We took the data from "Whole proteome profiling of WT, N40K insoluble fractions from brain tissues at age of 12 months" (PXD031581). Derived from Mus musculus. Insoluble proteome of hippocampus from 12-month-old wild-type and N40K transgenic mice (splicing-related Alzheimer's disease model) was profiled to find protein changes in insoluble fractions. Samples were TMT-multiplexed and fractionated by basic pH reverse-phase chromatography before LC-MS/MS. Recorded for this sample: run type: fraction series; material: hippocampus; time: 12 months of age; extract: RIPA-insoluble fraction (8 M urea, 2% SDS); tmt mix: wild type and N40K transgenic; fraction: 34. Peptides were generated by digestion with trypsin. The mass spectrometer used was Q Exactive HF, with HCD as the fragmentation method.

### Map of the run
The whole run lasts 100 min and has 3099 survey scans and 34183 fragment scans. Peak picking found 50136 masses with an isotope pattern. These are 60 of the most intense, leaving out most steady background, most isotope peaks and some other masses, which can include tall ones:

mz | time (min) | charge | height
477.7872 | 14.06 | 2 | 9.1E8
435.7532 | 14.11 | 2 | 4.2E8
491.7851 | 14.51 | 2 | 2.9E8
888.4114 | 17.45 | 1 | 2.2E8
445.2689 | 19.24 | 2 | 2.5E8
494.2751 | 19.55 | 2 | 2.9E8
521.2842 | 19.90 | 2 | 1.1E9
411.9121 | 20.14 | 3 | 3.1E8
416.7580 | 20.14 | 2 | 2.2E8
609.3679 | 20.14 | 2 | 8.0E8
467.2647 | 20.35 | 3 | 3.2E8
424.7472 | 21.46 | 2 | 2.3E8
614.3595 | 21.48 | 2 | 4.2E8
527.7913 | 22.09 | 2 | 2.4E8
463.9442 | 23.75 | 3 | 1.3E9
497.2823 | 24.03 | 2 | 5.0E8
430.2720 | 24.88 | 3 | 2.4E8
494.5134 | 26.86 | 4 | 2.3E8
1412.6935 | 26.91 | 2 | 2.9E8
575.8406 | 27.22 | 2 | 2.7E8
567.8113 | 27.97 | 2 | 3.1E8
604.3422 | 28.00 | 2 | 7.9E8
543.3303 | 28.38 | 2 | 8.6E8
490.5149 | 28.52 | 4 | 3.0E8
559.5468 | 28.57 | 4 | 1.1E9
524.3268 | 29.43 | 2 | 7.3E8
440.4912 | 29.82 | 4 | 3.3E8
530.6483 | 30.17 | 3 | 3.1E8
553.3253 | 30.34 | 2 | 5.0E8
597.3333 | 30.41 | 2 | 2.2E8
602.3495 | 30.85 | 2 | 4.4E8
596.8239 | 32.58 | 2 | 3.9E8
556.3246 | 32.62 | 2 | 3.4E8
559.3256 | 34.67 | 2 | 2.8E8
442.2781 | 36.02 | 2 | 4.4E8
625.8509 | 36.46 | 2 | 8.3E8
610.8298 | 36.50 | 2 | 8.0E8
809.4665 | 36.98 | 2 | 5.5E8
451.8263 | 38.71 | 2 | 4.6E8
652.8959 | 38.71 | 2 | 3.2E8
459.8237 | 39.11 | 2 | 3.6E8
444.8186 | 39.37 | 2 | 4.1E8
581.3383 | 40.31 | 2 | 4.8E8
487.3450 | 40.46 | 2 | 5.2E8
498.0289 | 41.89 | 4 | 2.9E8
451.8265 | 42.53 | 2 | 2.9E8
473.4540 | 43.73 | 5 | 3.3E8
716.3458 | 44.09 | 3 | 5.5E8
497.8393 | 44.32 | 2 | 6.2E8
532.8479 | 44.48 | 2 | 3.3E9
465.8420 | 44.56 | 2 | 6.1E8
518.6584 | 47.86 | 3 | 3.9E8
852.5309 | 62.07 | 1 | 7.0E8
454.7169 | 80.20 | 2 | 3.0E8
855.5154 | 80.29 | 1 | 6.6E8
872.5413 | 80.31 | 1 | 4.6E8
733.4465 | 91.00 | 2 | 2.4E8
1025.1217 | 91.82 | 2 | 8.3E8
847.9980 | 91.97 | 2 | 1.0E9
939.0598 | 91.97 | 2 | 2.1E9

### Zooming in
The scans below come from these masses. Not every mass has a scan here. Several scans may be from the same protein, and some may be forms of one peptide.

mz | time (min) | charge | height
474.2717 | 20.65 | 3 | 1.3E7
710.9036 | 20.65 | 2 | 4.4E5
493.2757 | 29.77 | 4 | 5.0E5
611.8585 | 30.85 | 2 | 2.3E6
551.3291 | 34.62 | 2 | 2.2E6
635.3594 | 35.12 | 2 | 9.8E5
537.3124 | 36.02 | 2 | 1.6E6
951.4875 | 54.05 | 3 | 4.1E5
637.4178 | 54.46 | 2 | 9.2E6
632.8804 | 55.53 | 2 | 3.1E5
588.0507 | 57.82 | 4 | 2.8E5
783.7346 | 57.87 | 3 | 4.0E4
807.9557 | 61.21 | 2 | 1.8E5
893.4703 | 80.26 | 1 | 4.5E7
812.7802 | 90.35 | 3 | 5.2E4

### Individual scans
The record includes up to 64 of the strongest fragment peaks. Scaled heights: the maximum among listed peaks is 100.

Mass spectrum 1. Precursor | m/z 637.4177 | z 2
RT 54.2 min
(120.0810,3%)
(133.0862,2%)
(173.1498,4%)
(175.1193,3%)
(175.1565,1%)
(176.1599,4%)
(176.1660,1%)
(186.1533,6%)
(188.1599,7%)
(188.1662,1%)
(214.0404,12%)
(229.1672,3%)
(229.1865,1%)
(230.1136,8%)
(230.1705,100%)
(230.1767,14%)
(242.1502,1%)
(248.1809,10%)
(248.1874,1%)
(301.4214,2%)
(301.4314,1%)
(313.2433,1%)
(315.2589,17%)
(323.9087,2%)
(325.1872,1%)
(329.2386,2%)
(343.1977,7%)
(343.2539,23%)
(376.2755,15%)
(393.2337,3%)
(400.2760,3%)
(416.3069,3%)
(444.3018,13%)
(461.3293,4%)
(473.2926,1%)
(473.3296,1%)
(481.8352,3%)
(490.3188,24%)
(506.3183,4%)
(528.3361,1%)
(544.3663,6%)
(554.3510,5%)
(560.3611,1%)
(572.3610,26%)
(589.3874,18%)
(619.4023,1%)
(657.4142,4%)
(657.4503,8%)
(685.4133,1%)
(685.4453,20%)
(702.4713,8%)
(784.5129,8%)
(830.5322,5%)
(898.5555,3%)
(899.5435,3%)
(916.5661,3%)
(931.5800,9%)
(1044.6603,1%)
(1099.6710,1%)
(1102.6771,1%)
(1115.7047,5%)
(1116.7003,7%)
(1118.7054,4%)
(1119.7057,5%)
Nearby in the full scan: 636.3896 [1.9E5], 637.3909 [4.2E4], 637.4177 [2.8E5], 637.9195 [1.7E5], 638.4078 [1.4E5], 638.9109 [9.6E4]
Candidates:
1. (tmt)-LTQLVNK(tmt): almost certain
Ion assignments:
m/z 376.28: y1
m/z 490.32: y2
m/z 589.39: y3
m/z 702.47: y4
m/z 830.53: y5
m/z 931.58: y6
m/z 343.25: b1
m/z 444.30: b2
m/z 572.36: b3
m/z 685.45: b4
m/z 784.51: b5
m/z 898.56: b6
m/z 473.29: y2-NH3
m/z 554.35: b3-H2O
m/z 315.26: a1
m/z 416.31: a2
m/z 544.37: a3
m/z 657.45: a4
m/z 230.11: int. TQ
m/z 242.15: int. QL
m/z 325.19: int. TQL-H2O
m/z 343.20: int. TQL
m/z 230.17: cleaved tag

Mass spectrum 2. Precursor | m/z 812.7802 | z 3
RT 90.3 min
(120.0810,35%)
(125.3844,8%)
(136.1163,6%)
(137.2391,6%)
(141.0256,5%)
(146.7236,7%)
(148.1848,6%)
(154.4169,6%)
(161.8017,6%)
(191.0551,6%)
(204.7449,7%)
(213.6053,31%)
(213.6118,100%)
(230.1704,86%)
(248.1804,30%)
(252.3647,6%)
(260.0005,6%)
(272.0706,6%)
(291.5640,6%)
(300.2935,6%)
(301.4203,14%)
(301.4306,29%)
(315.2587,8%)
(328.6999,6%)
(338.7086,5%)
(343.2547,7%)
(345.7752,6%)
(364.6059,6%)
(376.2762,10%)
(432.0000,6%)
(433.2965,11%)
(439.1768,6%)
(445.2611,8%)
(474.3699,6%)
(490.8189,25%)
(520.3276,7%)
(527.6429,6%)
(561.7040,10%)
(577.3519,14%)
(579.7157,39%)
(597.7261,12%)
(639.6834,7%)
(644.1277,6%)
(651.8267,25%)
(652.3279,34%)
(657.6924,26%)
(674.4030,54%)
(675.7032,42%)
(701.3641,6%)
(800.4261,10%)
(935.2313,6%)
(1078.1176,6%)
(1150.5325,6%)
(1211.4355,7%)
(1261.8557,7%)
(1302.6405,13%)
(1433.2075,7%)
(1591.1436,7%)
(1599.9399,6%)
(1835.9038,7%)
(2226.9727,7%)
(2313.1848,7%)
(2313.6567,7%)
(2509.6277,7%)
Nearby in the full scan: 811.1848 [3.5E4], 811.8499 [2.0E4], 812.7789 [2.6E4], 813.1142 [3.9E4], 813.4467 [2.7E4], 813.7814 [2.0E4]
Candidates:
1. (tmt)-GTGPRPNMFDVLTFPGSGK(tmt): highly likely
Ion assignments:
m/z 376.28: y1
m/z 433.30: y2
m/z 520.33: y3
m/z 577.35: y4
m/z 674.40: y5
m/z 445.26: b3
m/z 1302.64: b10
m/z 651.83: b10++
m/z 701.36: b11++
m/z 328.70: y5-H2O++
m/z 120.08: imm(F)
m/z 230.17: cleaved tag
m/z 652.33: b10++ M+1

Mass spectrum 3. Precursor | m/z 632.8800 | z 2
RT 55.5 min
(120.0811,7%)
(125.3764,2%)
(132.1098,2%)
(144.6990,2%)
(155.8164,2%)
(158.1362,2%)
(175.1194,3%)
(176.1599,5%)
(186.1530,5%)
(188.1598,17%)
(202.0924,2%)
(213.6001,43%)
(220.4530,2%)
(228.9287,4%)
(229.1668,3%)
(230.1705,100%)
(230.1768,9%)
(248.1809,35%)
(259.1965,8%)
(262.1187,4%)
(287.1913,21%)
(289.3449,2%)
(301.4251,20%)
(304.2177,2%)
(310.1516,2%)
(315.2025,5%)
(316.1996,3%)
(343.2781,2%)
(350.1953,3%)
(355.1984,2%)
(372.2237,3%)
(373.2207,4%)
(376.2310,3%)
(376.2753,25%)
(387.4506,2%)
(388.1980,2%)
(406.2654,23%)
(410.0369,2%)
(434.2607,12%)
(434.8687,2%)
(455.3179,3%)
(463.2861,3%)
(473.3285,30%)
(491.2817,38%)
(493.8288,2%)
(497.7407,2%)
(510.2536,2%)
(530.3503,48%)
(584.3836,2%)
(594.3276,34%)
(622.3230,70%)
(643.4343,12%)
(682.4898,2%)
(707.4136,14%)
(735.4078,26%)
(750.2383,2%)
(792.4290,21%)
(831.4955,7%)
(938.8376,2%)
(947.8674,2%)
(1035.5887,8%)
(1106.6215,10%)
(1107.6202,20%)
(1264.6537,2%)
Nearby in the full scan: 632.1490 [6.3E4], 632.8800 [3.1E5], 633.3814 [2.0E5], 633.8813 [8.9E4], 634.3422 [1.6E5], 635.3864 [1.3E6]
Candidates:
1. (tmt)-GFGMIGPK(tmt): almost certain
Ion assignments:
m/z 376.28: y1
m/z 473.33: y2
m/z 530.35: y3
m/z 643.43: y4
m/z 831.50: y6
m/z 287.19: b1
m/z 434.26: b2
m/z 491.28: b3
m/z 622.32: b4
m/z 735.41: b5
m/z 792.43: b6
m/z 455.32: y2-H2O
m/z 259.20: a1
m/z 406.27: a2
m/z 463.29: a3
m/z 594.33: a4
m/z 707.41: a5
m/z 120.08: imm(F)
m/z 230.17: cleaved tag

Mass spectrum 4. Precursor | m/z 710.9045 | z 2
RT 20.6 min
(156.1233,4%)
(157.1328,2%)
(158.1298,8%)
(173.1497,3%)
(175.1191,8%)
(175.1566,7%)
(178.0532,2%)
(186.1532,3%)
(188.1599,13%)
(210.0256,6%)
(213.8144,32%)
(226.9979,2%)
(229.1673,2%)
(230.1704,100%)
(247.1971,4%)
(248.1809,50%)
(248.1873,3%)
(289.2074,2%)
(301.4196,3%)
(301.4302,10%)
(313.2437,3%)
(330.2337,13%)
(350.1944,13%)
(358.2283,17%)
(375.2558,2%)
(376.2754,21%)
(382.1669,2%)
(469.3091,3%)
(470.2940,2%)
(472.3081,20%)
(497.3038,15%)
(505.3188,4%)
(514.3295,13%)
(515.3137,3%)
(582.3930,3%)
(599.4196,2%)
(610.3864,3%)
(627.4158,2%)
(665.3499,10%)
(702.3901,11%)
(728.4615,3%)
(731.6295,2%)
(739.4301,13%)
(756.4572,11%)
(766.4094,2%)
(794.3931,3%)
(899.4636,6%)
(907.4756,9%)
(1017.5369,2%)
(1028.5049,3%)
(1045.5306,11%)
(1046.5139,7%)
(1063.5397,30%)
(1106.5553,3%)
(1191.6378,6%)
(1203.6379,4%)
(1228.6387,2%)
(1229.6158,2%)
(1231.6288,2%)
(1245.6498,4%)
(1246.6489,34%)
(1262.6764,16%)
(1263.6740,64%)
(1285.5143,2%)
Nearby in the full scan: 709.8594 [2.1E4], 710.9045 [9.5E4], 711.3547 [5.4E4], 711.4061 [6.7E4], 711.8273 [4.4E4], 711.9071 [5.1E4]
Candidates:
1. (tmt)-QRLEC(cam)EK(tmt): almost certain
Ion assignments:
m/z 376.28: y1
m/z 505.32: y2
m/z 665.35: y3
m/z 794.39: y4
m/z 907.48: y5
m/z 358.23: b1
m/z 514.33: b2
m/z 627.42: b3
m/z 756.46: b4
m/z 1045.53: b6
m/z 497.30: b2-NH3
m/z 610.39: b3-NH3
m/z 739.43: b4-NH3
m/z 899.46: b5-NH3
m/z 1028.50: b6-NH3
m/z 330.23: a1
m/z 599.42: a3
m/z 728.46: a4
m/z 1017.54: a6
m/z 702.39: parent-NH3++
m/z 230.17: cleaved tag

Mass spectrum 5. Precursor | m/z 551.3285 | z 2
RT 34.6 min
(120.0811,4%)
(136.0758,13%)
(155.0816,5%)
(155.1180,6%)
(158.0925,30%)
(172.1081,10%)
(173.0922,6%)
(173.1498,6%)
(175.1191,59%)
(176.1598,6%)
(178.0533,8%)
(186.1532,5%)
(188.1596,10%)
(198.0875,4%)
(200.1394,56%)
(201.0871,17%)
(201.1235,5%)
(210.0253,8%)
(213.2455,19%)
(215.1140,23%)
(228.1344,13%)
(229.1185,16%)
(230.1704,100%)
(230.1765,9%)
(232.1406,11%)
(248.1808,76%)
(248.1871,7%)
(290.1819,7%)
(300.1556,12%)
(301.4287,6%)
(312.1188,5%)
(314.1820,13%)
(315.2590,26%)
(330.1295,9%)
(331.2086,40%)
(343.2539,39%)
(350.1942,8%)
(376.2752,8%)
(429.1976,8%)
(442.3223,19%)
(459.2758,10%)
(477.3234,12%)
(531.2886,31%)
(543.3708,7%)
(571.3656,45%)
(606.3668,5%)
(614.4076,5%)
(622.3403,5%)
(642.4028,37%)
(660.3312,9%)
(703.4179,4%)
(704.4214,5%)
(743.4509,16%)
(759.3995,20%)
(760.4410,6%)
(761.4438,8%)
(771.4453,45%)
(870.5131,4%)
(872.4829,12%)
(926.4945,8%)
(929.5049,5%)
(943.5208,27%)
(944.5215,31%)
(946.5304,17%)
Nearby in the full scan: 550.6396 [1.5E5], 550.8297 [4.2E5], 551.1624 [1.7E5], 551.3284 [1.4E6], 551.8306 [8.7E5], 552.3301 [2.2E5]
Candidates:
1. (tmt)-LVEAEVGR: almost certain
Ion assignments:
m/z 175.12: y1
m/z 232.14: y2
m/z 331.21: y3
m/z 531.29: y5
m/z 660.33: y6
m/z 759.40: y7
m/z 343.25: b1
m/z 442.32: b2
m/z 571.37: b3
m/z 642.40: b4
m/z 771.45: b5
m/z 870.51: b6
m/z 158.09: y1-NH3
m/z 215.11: y2-NH3
m/z 314.18: y3-NH3
m/z 315.26: a1
m/z 543.37: a3
m/z 614.41: a4
m/z 743.45: a5
m/z 173.09: int. EA-CO
m/z 201.09: int. EA
m/z 201.12: int. VE-CO
m/z 229.12: int. VE
m/z 300.16: int. VEA
m/z 312.12: int. EAE-H2O
m/z 330.13: int. EAE
m/z 429.20: int. VEAE
m/z 230.17: cleaved tag

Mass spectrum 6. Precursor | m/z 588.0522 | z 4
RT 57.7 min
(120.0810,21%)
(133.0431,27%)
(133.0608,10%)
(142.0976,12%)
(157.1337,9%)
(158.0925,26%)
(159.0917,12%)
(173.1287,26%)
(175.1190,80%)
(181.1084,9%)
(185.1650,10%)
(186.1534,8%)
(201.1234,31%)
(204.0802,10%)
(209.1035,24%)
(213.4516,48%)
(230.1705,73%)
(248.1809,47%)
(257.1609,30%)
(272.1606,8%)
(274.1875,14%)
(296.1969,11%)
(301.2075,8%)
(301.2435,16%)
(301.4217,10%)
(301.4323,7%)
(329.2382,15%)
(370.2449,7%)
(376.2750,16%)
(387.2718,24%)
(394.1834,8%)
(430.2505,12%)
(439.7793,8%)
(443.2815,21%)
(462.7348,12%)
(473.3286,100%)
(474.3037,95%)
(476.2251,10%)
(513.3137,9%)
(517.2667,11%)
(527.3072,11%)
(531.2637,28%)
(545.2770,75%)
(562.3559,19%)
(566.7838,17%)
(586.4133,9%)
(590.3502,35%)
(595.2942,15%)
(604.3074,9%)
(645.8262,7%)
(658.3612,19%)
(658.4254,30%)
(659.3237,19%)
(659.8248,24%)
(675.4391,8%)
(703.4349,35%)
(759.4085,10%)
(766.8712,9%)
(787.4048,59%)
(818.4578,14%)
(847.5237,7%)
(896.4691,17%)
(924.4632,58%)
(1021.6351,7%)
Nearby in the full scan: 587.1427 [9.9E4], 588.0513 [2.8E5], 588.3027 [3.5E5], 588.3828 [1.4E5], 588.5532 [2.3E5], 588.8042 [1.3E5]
Candidates:
1. (tmt)-AEDIEHHAGQVDC(cam)ALSLVR: almost certain
Ion assignments:
m/z 175.12: y1
m/z 274.19: y2
m/z 387.27: y3
m/z 474.30: y4
m/z 658.43: y6
m/z 818.46: y7
m/z 301.21: b1
m/z 430.25: b2
m/z 545.28: b3
m/z 658.36: b4
m/z 787.40: b5
m/z 924.46: b6
m/z 462.73: b6++
m/z 531.26: b7++
m/z 566.78: b8++
m/z 595.29: b9++
m/z 659.32: b10++
m/z 158.09: y1-NH3
m/z 257.16: y2-NH3
m/z 370.24: y3-NH3
m/z 759.41: a5
m/z 896.47: a6
m/z 173.13: int. LS-CO
m/z 181.11: int. HA-CO
m/z 201.12: int. LS
m/z 209.10: int. HA
m/z 272.16: int. ALS
m/z 394.18: int. HAGQ
m/z 133.04: imm(C(cam))
m/z 230.17: cleaved tag
m/z 659.82: b10++ M+1

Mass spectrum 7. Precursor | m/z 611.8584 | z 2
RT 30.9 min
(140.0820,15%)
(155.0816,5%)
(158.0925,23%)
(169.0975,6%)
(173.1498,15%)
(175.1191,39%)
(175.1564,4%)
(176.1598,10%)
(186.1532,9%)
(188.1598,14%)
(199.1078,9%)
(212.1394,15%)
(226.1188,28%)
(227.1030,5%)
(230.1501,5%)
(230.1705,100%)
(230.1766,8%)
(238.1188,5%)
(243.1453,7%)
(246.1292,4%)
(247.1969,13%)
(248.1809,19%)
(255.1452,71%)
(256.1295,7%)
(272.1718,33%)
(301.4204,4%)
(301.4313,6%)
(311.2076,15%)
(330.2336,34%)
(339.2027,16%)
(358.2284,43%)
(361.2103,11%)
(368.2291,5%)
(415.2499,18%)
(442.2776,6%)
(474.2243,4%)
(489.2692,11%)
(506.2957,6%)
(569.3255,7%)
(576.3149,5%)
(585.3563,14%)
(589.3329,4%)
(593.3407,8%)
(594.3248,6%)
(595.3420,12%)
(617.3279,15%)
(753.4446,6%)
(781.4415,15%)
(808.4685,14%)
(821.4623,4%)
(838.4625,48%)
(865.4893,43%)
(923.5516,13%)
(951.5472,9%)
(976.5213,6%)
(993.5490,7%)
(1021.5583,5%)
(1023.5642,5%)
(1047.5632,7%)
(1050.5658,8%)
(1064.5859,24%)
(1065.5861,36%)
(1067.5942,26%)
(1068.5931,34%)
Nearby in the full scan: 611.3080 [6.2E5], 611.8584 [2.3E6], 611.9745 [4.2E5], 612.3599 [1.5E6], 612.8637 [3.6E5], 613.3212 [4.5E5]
Candidates:
1. (tmt)-QGPTPAGLPR: almost certain
Ion assignments:
m/z 175.12: y1
m/z 272.17: y2
m/z 442.28: y4
m/z 808.47: y8
m/z 865.49: y9
m/z 358.23: b1
m/z 415.25: b2
m/z 781.44: b6
m/z 838.46: b7
m/z 951.55: b8
m/z 158.09: y1-NH3
m/z 255.15: y2-NH3
m/z 368.23: y3-NH3
m/z 593.34: y6-NH3
m/z 595.34: b4-H2O
m/z 330.23: a1
m/z 753.44: a6
m/z 923.55: a8
m/z 155.08: int. GP
m/z 169.10: int. PA
m/z 199.11: int. PT
m/z 226.12: int. PAG
m/z 238.12: int. GPT-H2O
m/z 256.13: int. GPT
m/z 339.20: int. PAGL
m/z 230.17: cleaved tag

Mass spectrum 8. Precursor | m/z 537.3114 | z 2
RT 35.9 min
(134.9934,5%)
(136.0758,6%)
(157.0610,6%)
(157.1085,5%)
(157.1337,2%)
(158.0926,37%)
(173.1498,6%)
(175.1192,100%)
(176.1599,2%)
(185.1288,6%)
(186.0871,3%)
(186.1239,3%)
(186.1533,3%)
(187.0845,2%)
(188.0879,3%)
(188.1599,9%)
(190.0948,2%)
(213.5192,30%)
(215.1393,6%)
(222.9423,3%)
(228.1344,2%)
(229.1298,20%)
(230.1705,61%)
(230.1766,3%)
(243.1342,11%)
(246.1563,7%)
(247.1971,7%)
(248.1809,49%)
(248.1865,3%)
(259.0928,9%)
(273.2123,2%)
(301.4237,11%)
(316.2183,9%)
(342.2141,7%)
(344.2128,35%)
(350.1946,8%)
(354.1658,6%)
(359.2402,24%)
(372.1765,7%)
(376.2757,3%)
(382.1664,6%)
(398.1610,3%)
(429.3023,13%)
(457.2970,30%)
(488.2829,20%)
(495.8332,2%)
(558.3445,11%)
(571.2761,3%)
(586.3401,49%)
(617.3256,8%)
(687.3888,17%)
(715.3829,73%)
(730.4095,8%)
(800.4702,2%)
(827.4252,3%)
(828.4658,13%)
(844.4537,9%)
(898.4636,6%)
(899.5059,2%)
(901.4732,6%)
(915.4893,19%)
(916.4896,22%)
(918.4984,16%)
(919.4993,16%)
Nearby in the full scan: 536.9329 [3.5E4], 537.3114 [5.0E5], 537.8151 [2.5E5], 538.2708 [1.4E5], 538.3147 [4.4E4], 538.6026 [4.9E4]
Candidates:
1. (tmt)-NIEELAR: almost certain
Ion assignments:
m/z 175.12: y1
m/z 246.16: y2
m/z 359.24: y3
m/z 488.28: y4
m/z 617.33: y5
m/z 730.41: y6
m/z 344.21: b1
m/z 457.30: b2
m/z 586.34: b3
m/z 715.38: b4
m/z 828.47: b5
m/z 899.51: b6
m/z 157.11: y1-H2O
m/z 158.09: y1-NH3
m/z 229.13: y2-NH3
m/z 342.21: y3-NH3
m/z 316.22: a1
m/z 429.30: a2
m/z 558.34: a3
m/z 687.39: a4
m/z 800.47: a5
m/z 157.13: int. LA-CO
m/z 185.13: int. LA
m/z 215.14: int. IE-CO
m/z 243.13: int. IE
m/z 259.09: int. EE
m/z 354.17: int. IEE-H2O
m/z 372.18: int. IEE
m/z 230.17: cleaved tag

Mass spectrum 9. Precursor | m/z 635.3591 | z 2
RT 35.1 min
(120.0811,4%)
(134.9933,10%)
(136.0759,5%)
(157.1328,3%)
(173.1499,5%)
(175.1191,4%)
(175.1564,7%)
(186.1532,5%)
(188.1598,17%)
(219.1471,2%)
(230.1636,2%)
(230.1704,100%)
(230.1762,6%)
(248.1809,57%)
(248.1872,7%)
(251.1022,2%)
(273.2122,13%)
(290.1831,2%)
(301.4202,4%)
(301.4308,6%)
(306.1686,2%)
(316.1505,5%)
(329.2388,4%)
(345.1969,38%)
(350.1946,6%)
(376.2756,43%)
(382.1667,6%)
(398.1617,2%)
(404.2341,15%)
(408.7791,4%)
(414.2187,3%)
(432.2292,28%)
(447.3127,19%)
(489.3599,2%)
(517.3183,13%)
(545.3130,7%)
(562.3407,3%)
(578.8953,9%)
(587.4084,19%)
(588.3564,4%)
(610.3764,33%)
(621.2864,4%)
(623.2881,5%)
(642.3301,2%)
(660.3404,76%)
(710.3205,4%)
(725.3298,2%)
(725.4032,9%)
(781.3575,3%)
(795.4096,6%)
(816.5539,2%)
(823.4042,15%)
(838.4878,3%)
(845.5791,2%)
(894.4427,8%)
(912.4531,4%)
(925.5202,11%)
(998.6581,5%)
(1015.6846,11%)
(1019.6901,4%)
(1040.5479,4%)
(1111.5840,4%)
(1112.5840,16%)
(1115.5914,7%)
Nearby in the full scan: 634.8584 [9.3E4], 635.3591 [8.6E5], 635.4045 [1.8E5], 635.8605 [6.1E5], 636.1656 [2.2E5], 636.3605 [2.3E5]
Candidates:
1. (tmt)-DYDSALK(tmt): highly likely
Ion assignments:
m/z 376.28: y1
m/z 489.36: y2
m/z 925.52: y6
m/z 345.20: b1
m/z 623.29: b3
m/z 710.32: b4
m/z 781.36: b5
m/z 894.44: b6
m/z 136.08: imm(Y)
m/z 230.17: cleaved tag

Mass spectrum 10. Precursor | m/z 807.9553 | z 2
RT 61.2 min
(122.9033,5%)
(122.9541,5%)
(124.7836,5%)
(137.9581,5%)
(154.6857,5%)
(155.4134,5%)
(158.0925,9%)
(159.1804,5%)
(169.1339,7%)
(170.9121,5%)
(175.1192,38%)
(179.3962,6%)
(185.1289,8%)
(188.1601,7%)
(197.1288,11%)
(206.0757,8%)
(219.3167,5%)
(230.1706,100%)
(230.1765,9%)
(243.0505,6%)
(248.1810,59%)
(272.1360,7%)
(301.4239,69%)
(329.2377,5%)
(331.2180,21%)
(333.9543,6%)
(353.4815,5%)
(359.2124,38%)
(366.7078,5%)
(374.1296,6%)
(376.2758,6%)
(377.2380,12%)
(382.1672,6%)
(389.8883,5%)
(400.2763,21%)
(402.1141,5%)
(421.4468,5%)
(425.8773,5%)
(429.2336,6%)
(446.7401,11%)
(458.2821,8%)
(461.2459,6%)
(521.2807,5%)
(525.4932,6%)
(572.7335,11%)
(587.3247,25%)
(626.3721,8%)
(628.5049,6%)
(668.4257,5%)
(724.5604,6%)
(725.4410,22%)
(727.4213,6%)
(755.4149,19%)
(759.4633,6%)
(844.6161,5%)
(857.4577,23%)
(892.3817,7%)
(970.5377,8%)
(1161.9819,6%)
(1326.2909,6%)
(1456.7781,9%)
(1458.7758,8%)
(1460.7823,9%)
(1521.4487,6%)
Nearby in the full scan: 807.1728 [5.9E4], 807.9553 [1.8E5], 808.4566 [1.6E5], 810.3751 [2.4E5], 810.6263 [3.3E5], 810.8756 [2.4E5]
Candidates:
1. (tmt)-EVEAQALALATNR: almost certain
Ion assignments:
m/z 175.12: y1
m/z 461.25: y4
m/z 359.21: b1
m/z 458.28: b2
m/z 587.32: b3
m/z 857.46: b6
m/z 970.54: b7
m/z 158.09: y1-NH3
m/z 272.14: y2-NH3
m/z 331.22: a1
m/z 230.17: cleaved tag

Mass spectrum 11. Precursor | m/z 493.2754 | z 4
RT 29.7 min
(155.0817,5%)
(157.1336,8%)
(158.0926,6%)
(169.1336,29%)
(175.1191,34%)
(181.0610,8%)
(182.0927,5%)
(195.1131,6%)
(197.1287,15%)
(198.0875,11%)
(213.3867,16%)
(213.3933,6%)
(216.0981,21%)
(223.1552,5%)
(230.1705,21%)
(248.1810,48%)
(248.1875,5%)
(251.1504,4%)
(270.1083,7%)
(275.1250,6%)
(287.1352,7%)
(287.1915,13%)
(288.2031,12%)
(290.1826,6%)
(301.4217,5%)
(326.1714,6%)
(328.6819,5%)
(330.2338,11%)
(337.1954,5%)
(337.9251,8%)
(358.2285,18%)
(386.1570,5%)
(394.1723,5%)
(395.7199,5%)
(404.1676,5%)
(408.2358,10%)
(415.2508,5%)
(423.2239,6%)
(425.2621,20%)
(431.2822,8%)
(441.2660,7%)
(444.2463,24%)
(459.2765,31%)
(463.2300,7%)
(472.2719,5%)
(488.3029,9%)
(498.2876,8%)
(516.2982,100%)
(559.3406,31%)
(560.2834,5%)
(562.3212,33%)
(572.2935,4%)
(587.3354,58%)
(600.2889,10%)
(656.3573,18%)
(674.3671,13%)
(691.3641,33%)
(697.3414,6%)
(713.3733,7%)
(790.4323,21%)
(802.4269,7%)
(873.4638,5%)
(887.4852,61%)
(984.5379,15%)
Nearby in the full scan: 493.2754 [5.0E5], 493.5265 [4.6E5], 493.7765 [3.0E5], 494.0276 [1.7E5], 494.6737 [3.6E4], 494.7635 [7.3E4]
Candidates:
1. (tmt)-GATGASQALPPVEHHIR: almost certain
Ion assignments:
m/z 175.12: y1
m/z 288.20: y2
m/z 425.26: y3
m/z 562.32: y4
m/z 691.36: y5
m/z 790.43: y6
m/z 395.72: y6++
m/z 887.49: y7
m/z 444.25: y7++
m/z 984.54: y8
m/z 287.19: b1
m/z 358.23: b2
m/z 459.28: b3
m/z 516.30: b4
m/z 587.34: b5
m/z 674.37: b6
m/z 802.43: b7
m/z 873.46: b8
m/z 158.09: y1-NH3
m/z 408.24: y3-NH3
m/z 441.27: b3-H2O
m/z 498.29: b4-H2O
m/z 656.36: b6-H2O
m/z 330.23: a2
m/z 431.28: a3
m/z 488.30: a4
m/z 559.34: a5
m/z 169.13: int. PV-CO
m/z 195.11: int. PP
m/z 197.13: int. PV
m/z 198.09: int. SQ-H2O
m/z 216.10: int. SQ
m/z 223.16: int. HI-CO
m/z 251.15: int. HI
m/z 275.13: int. HH
m/z 287.14: int. ASQ
m/z 326.17: int. PVE
m/z 386.16: int. EHH-H2O
m/z 404.17: int. EHH
m/z 423.22: int. PPVE
m/z 463.23: int. PVEH
m/z 560.28: int. PPVEH
m/z 600.29: int. PVEHH
m/z 697.34: int. PPVEHH
m/z 713.37: int. PVEHHI
m/z 230.17: cleaved tag

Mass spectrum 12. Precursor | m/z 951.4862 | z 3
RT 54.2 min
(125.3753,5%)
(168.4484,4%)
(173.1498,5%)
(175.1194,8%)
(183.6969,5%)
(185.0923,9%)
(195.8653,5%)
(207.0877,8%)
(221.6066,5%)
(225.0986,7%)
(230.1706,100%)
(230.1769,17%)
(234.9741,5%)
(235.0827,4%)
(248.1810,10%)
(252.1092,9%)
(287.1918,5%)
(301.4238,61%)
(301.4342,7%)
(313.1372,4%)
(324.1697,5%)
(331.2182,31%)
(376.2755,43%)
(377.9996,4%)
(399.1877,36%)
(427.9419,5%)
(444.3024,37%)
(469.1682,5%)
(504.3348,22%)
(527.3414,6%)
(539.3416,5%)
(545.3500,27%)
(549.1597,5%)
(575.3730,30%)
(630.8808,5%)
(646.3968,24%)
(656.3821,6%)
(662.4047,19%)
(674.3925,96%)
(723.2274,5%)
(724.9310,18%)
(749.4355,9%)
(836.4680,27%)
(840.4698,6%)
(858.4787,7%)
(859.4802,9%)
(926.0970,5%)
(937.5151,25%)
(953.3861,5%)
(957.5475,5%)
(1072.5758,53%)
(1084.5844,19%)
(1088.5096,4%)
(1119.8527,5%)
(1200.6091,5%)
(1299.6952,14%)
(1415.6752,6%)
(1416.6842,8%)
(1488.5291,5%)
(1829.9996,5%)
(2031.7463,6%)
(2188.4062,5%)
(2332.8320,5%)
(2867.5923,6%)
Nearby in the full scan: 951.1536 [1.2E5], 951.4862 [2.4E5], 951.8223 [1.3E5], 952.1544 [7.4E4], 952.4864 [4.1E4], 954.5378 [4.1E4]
Candidates:
1. (tmt)-TLTEPSVDLNHSEDFTSSSAQK(tmt) at M+1: almost certain
Ion assignments:
m/z 376.28: y1
m/z 504.33: y2
m/z 575.37: y3
m/z 662.40: y4
m/z 749.44: y5
m/z 836.47: y6
m/z 937.52: y7
m/z 1084.58: y8
m/z 1415.68: y11
m/z 331.22: b1
m/z 444.30: b2
m/z 545.35: b3
m/z 674.39: b4
m/z 858.48: b6
m/z 957.55: b7
m/z 1072.58: b8
m/z 1299.70: b10
m/z 527.34: b3-H2O
m/z 656.38: b4-H2O
m/z 840.47: b6-H2O
m/z 646.40: a4
m/z 185.09: int. PS
m/z 207.09: int. HS-H2O
m/z 225.10: int. HS
m/z 252.11: int. NH
m/z 399.19: int. PSVD
m/z 469.17: int. HSED
m/z 230.17: cleaved tag
m/z 859.48: b6 M+1
m/z 1416.68: y11 M+1

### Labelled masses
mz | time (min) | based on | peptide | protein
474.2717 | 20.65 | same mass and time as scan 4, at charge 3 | (tmt)-QRLEC(cam)EK(tmt) | Dsp
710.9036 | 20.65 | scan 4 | (tmt)-QRLEC(cam)EK(tmt) | Dsp
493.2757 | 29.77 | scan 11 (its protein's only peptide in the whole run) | (tmt)-GATGASQALPPVEHHIR | Hexd (rests on one peptide)
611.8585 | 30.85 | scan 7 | (tmt)-QGPTPAGLPR | Cdc42bpb
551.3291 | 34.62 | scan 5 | (tmt)-LVEAEVGR | Pcdh8
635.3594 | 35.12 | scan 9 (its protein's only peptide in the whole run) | (tmt)-DYDSALK(tmt) | Ttc21a (rests on one peptide)
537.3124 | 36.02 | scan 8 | (tmt)-NIEELAR | Nbas (or a close relative)
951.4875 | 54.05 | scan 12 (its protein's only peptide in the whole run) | (tmt)-TLTEPSVDLNHSEDFTSSSAQK(tmt) at M+1 | Rictor (rests on one peptide)
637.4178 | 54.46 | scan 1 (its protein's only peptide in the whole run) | (tmt)-LTQLVNK(tmt) | Mtx3 (rests on one peptide)
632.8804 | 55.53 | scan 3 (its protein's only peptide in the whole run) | (tmt)-GFGMIGPK(tmt) | Tmem214 (rests on one peptide)
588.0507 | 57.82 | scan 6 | (tmt)-AEDIEHHAGQVDC(cam)ALSLVR | Nbas
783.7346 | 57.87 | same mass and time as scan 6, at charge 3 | (tmt)-AEDIEHHAGQVDC(cam)ALSLVR | Nbas
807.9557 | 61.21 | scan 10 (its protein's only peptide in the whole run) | (tmt)-EVEAQALALATNR | Nop9 (rests on one peptide)
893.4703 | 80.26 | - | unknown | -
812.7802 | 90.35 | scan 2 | (tmt)-GTGPRPNMFDVLTFPGSGK(tmt) | Pcdh8

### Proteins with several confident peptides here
- Scans 2 and 5: 2 peptides of Protocadherin-8 (Pcdh8, Q7TSK3). These scans cover residues 536-543 and 809-827 of its 1070 residues.
- Scans 6 and 8: 2 peptides of Neuroblastoma amplified sequence (Nbas, E9Q411). These scans cover residues 849-867 and 2311-2317 of its 2356 residues. 1 of the peptides could also come from a close relative.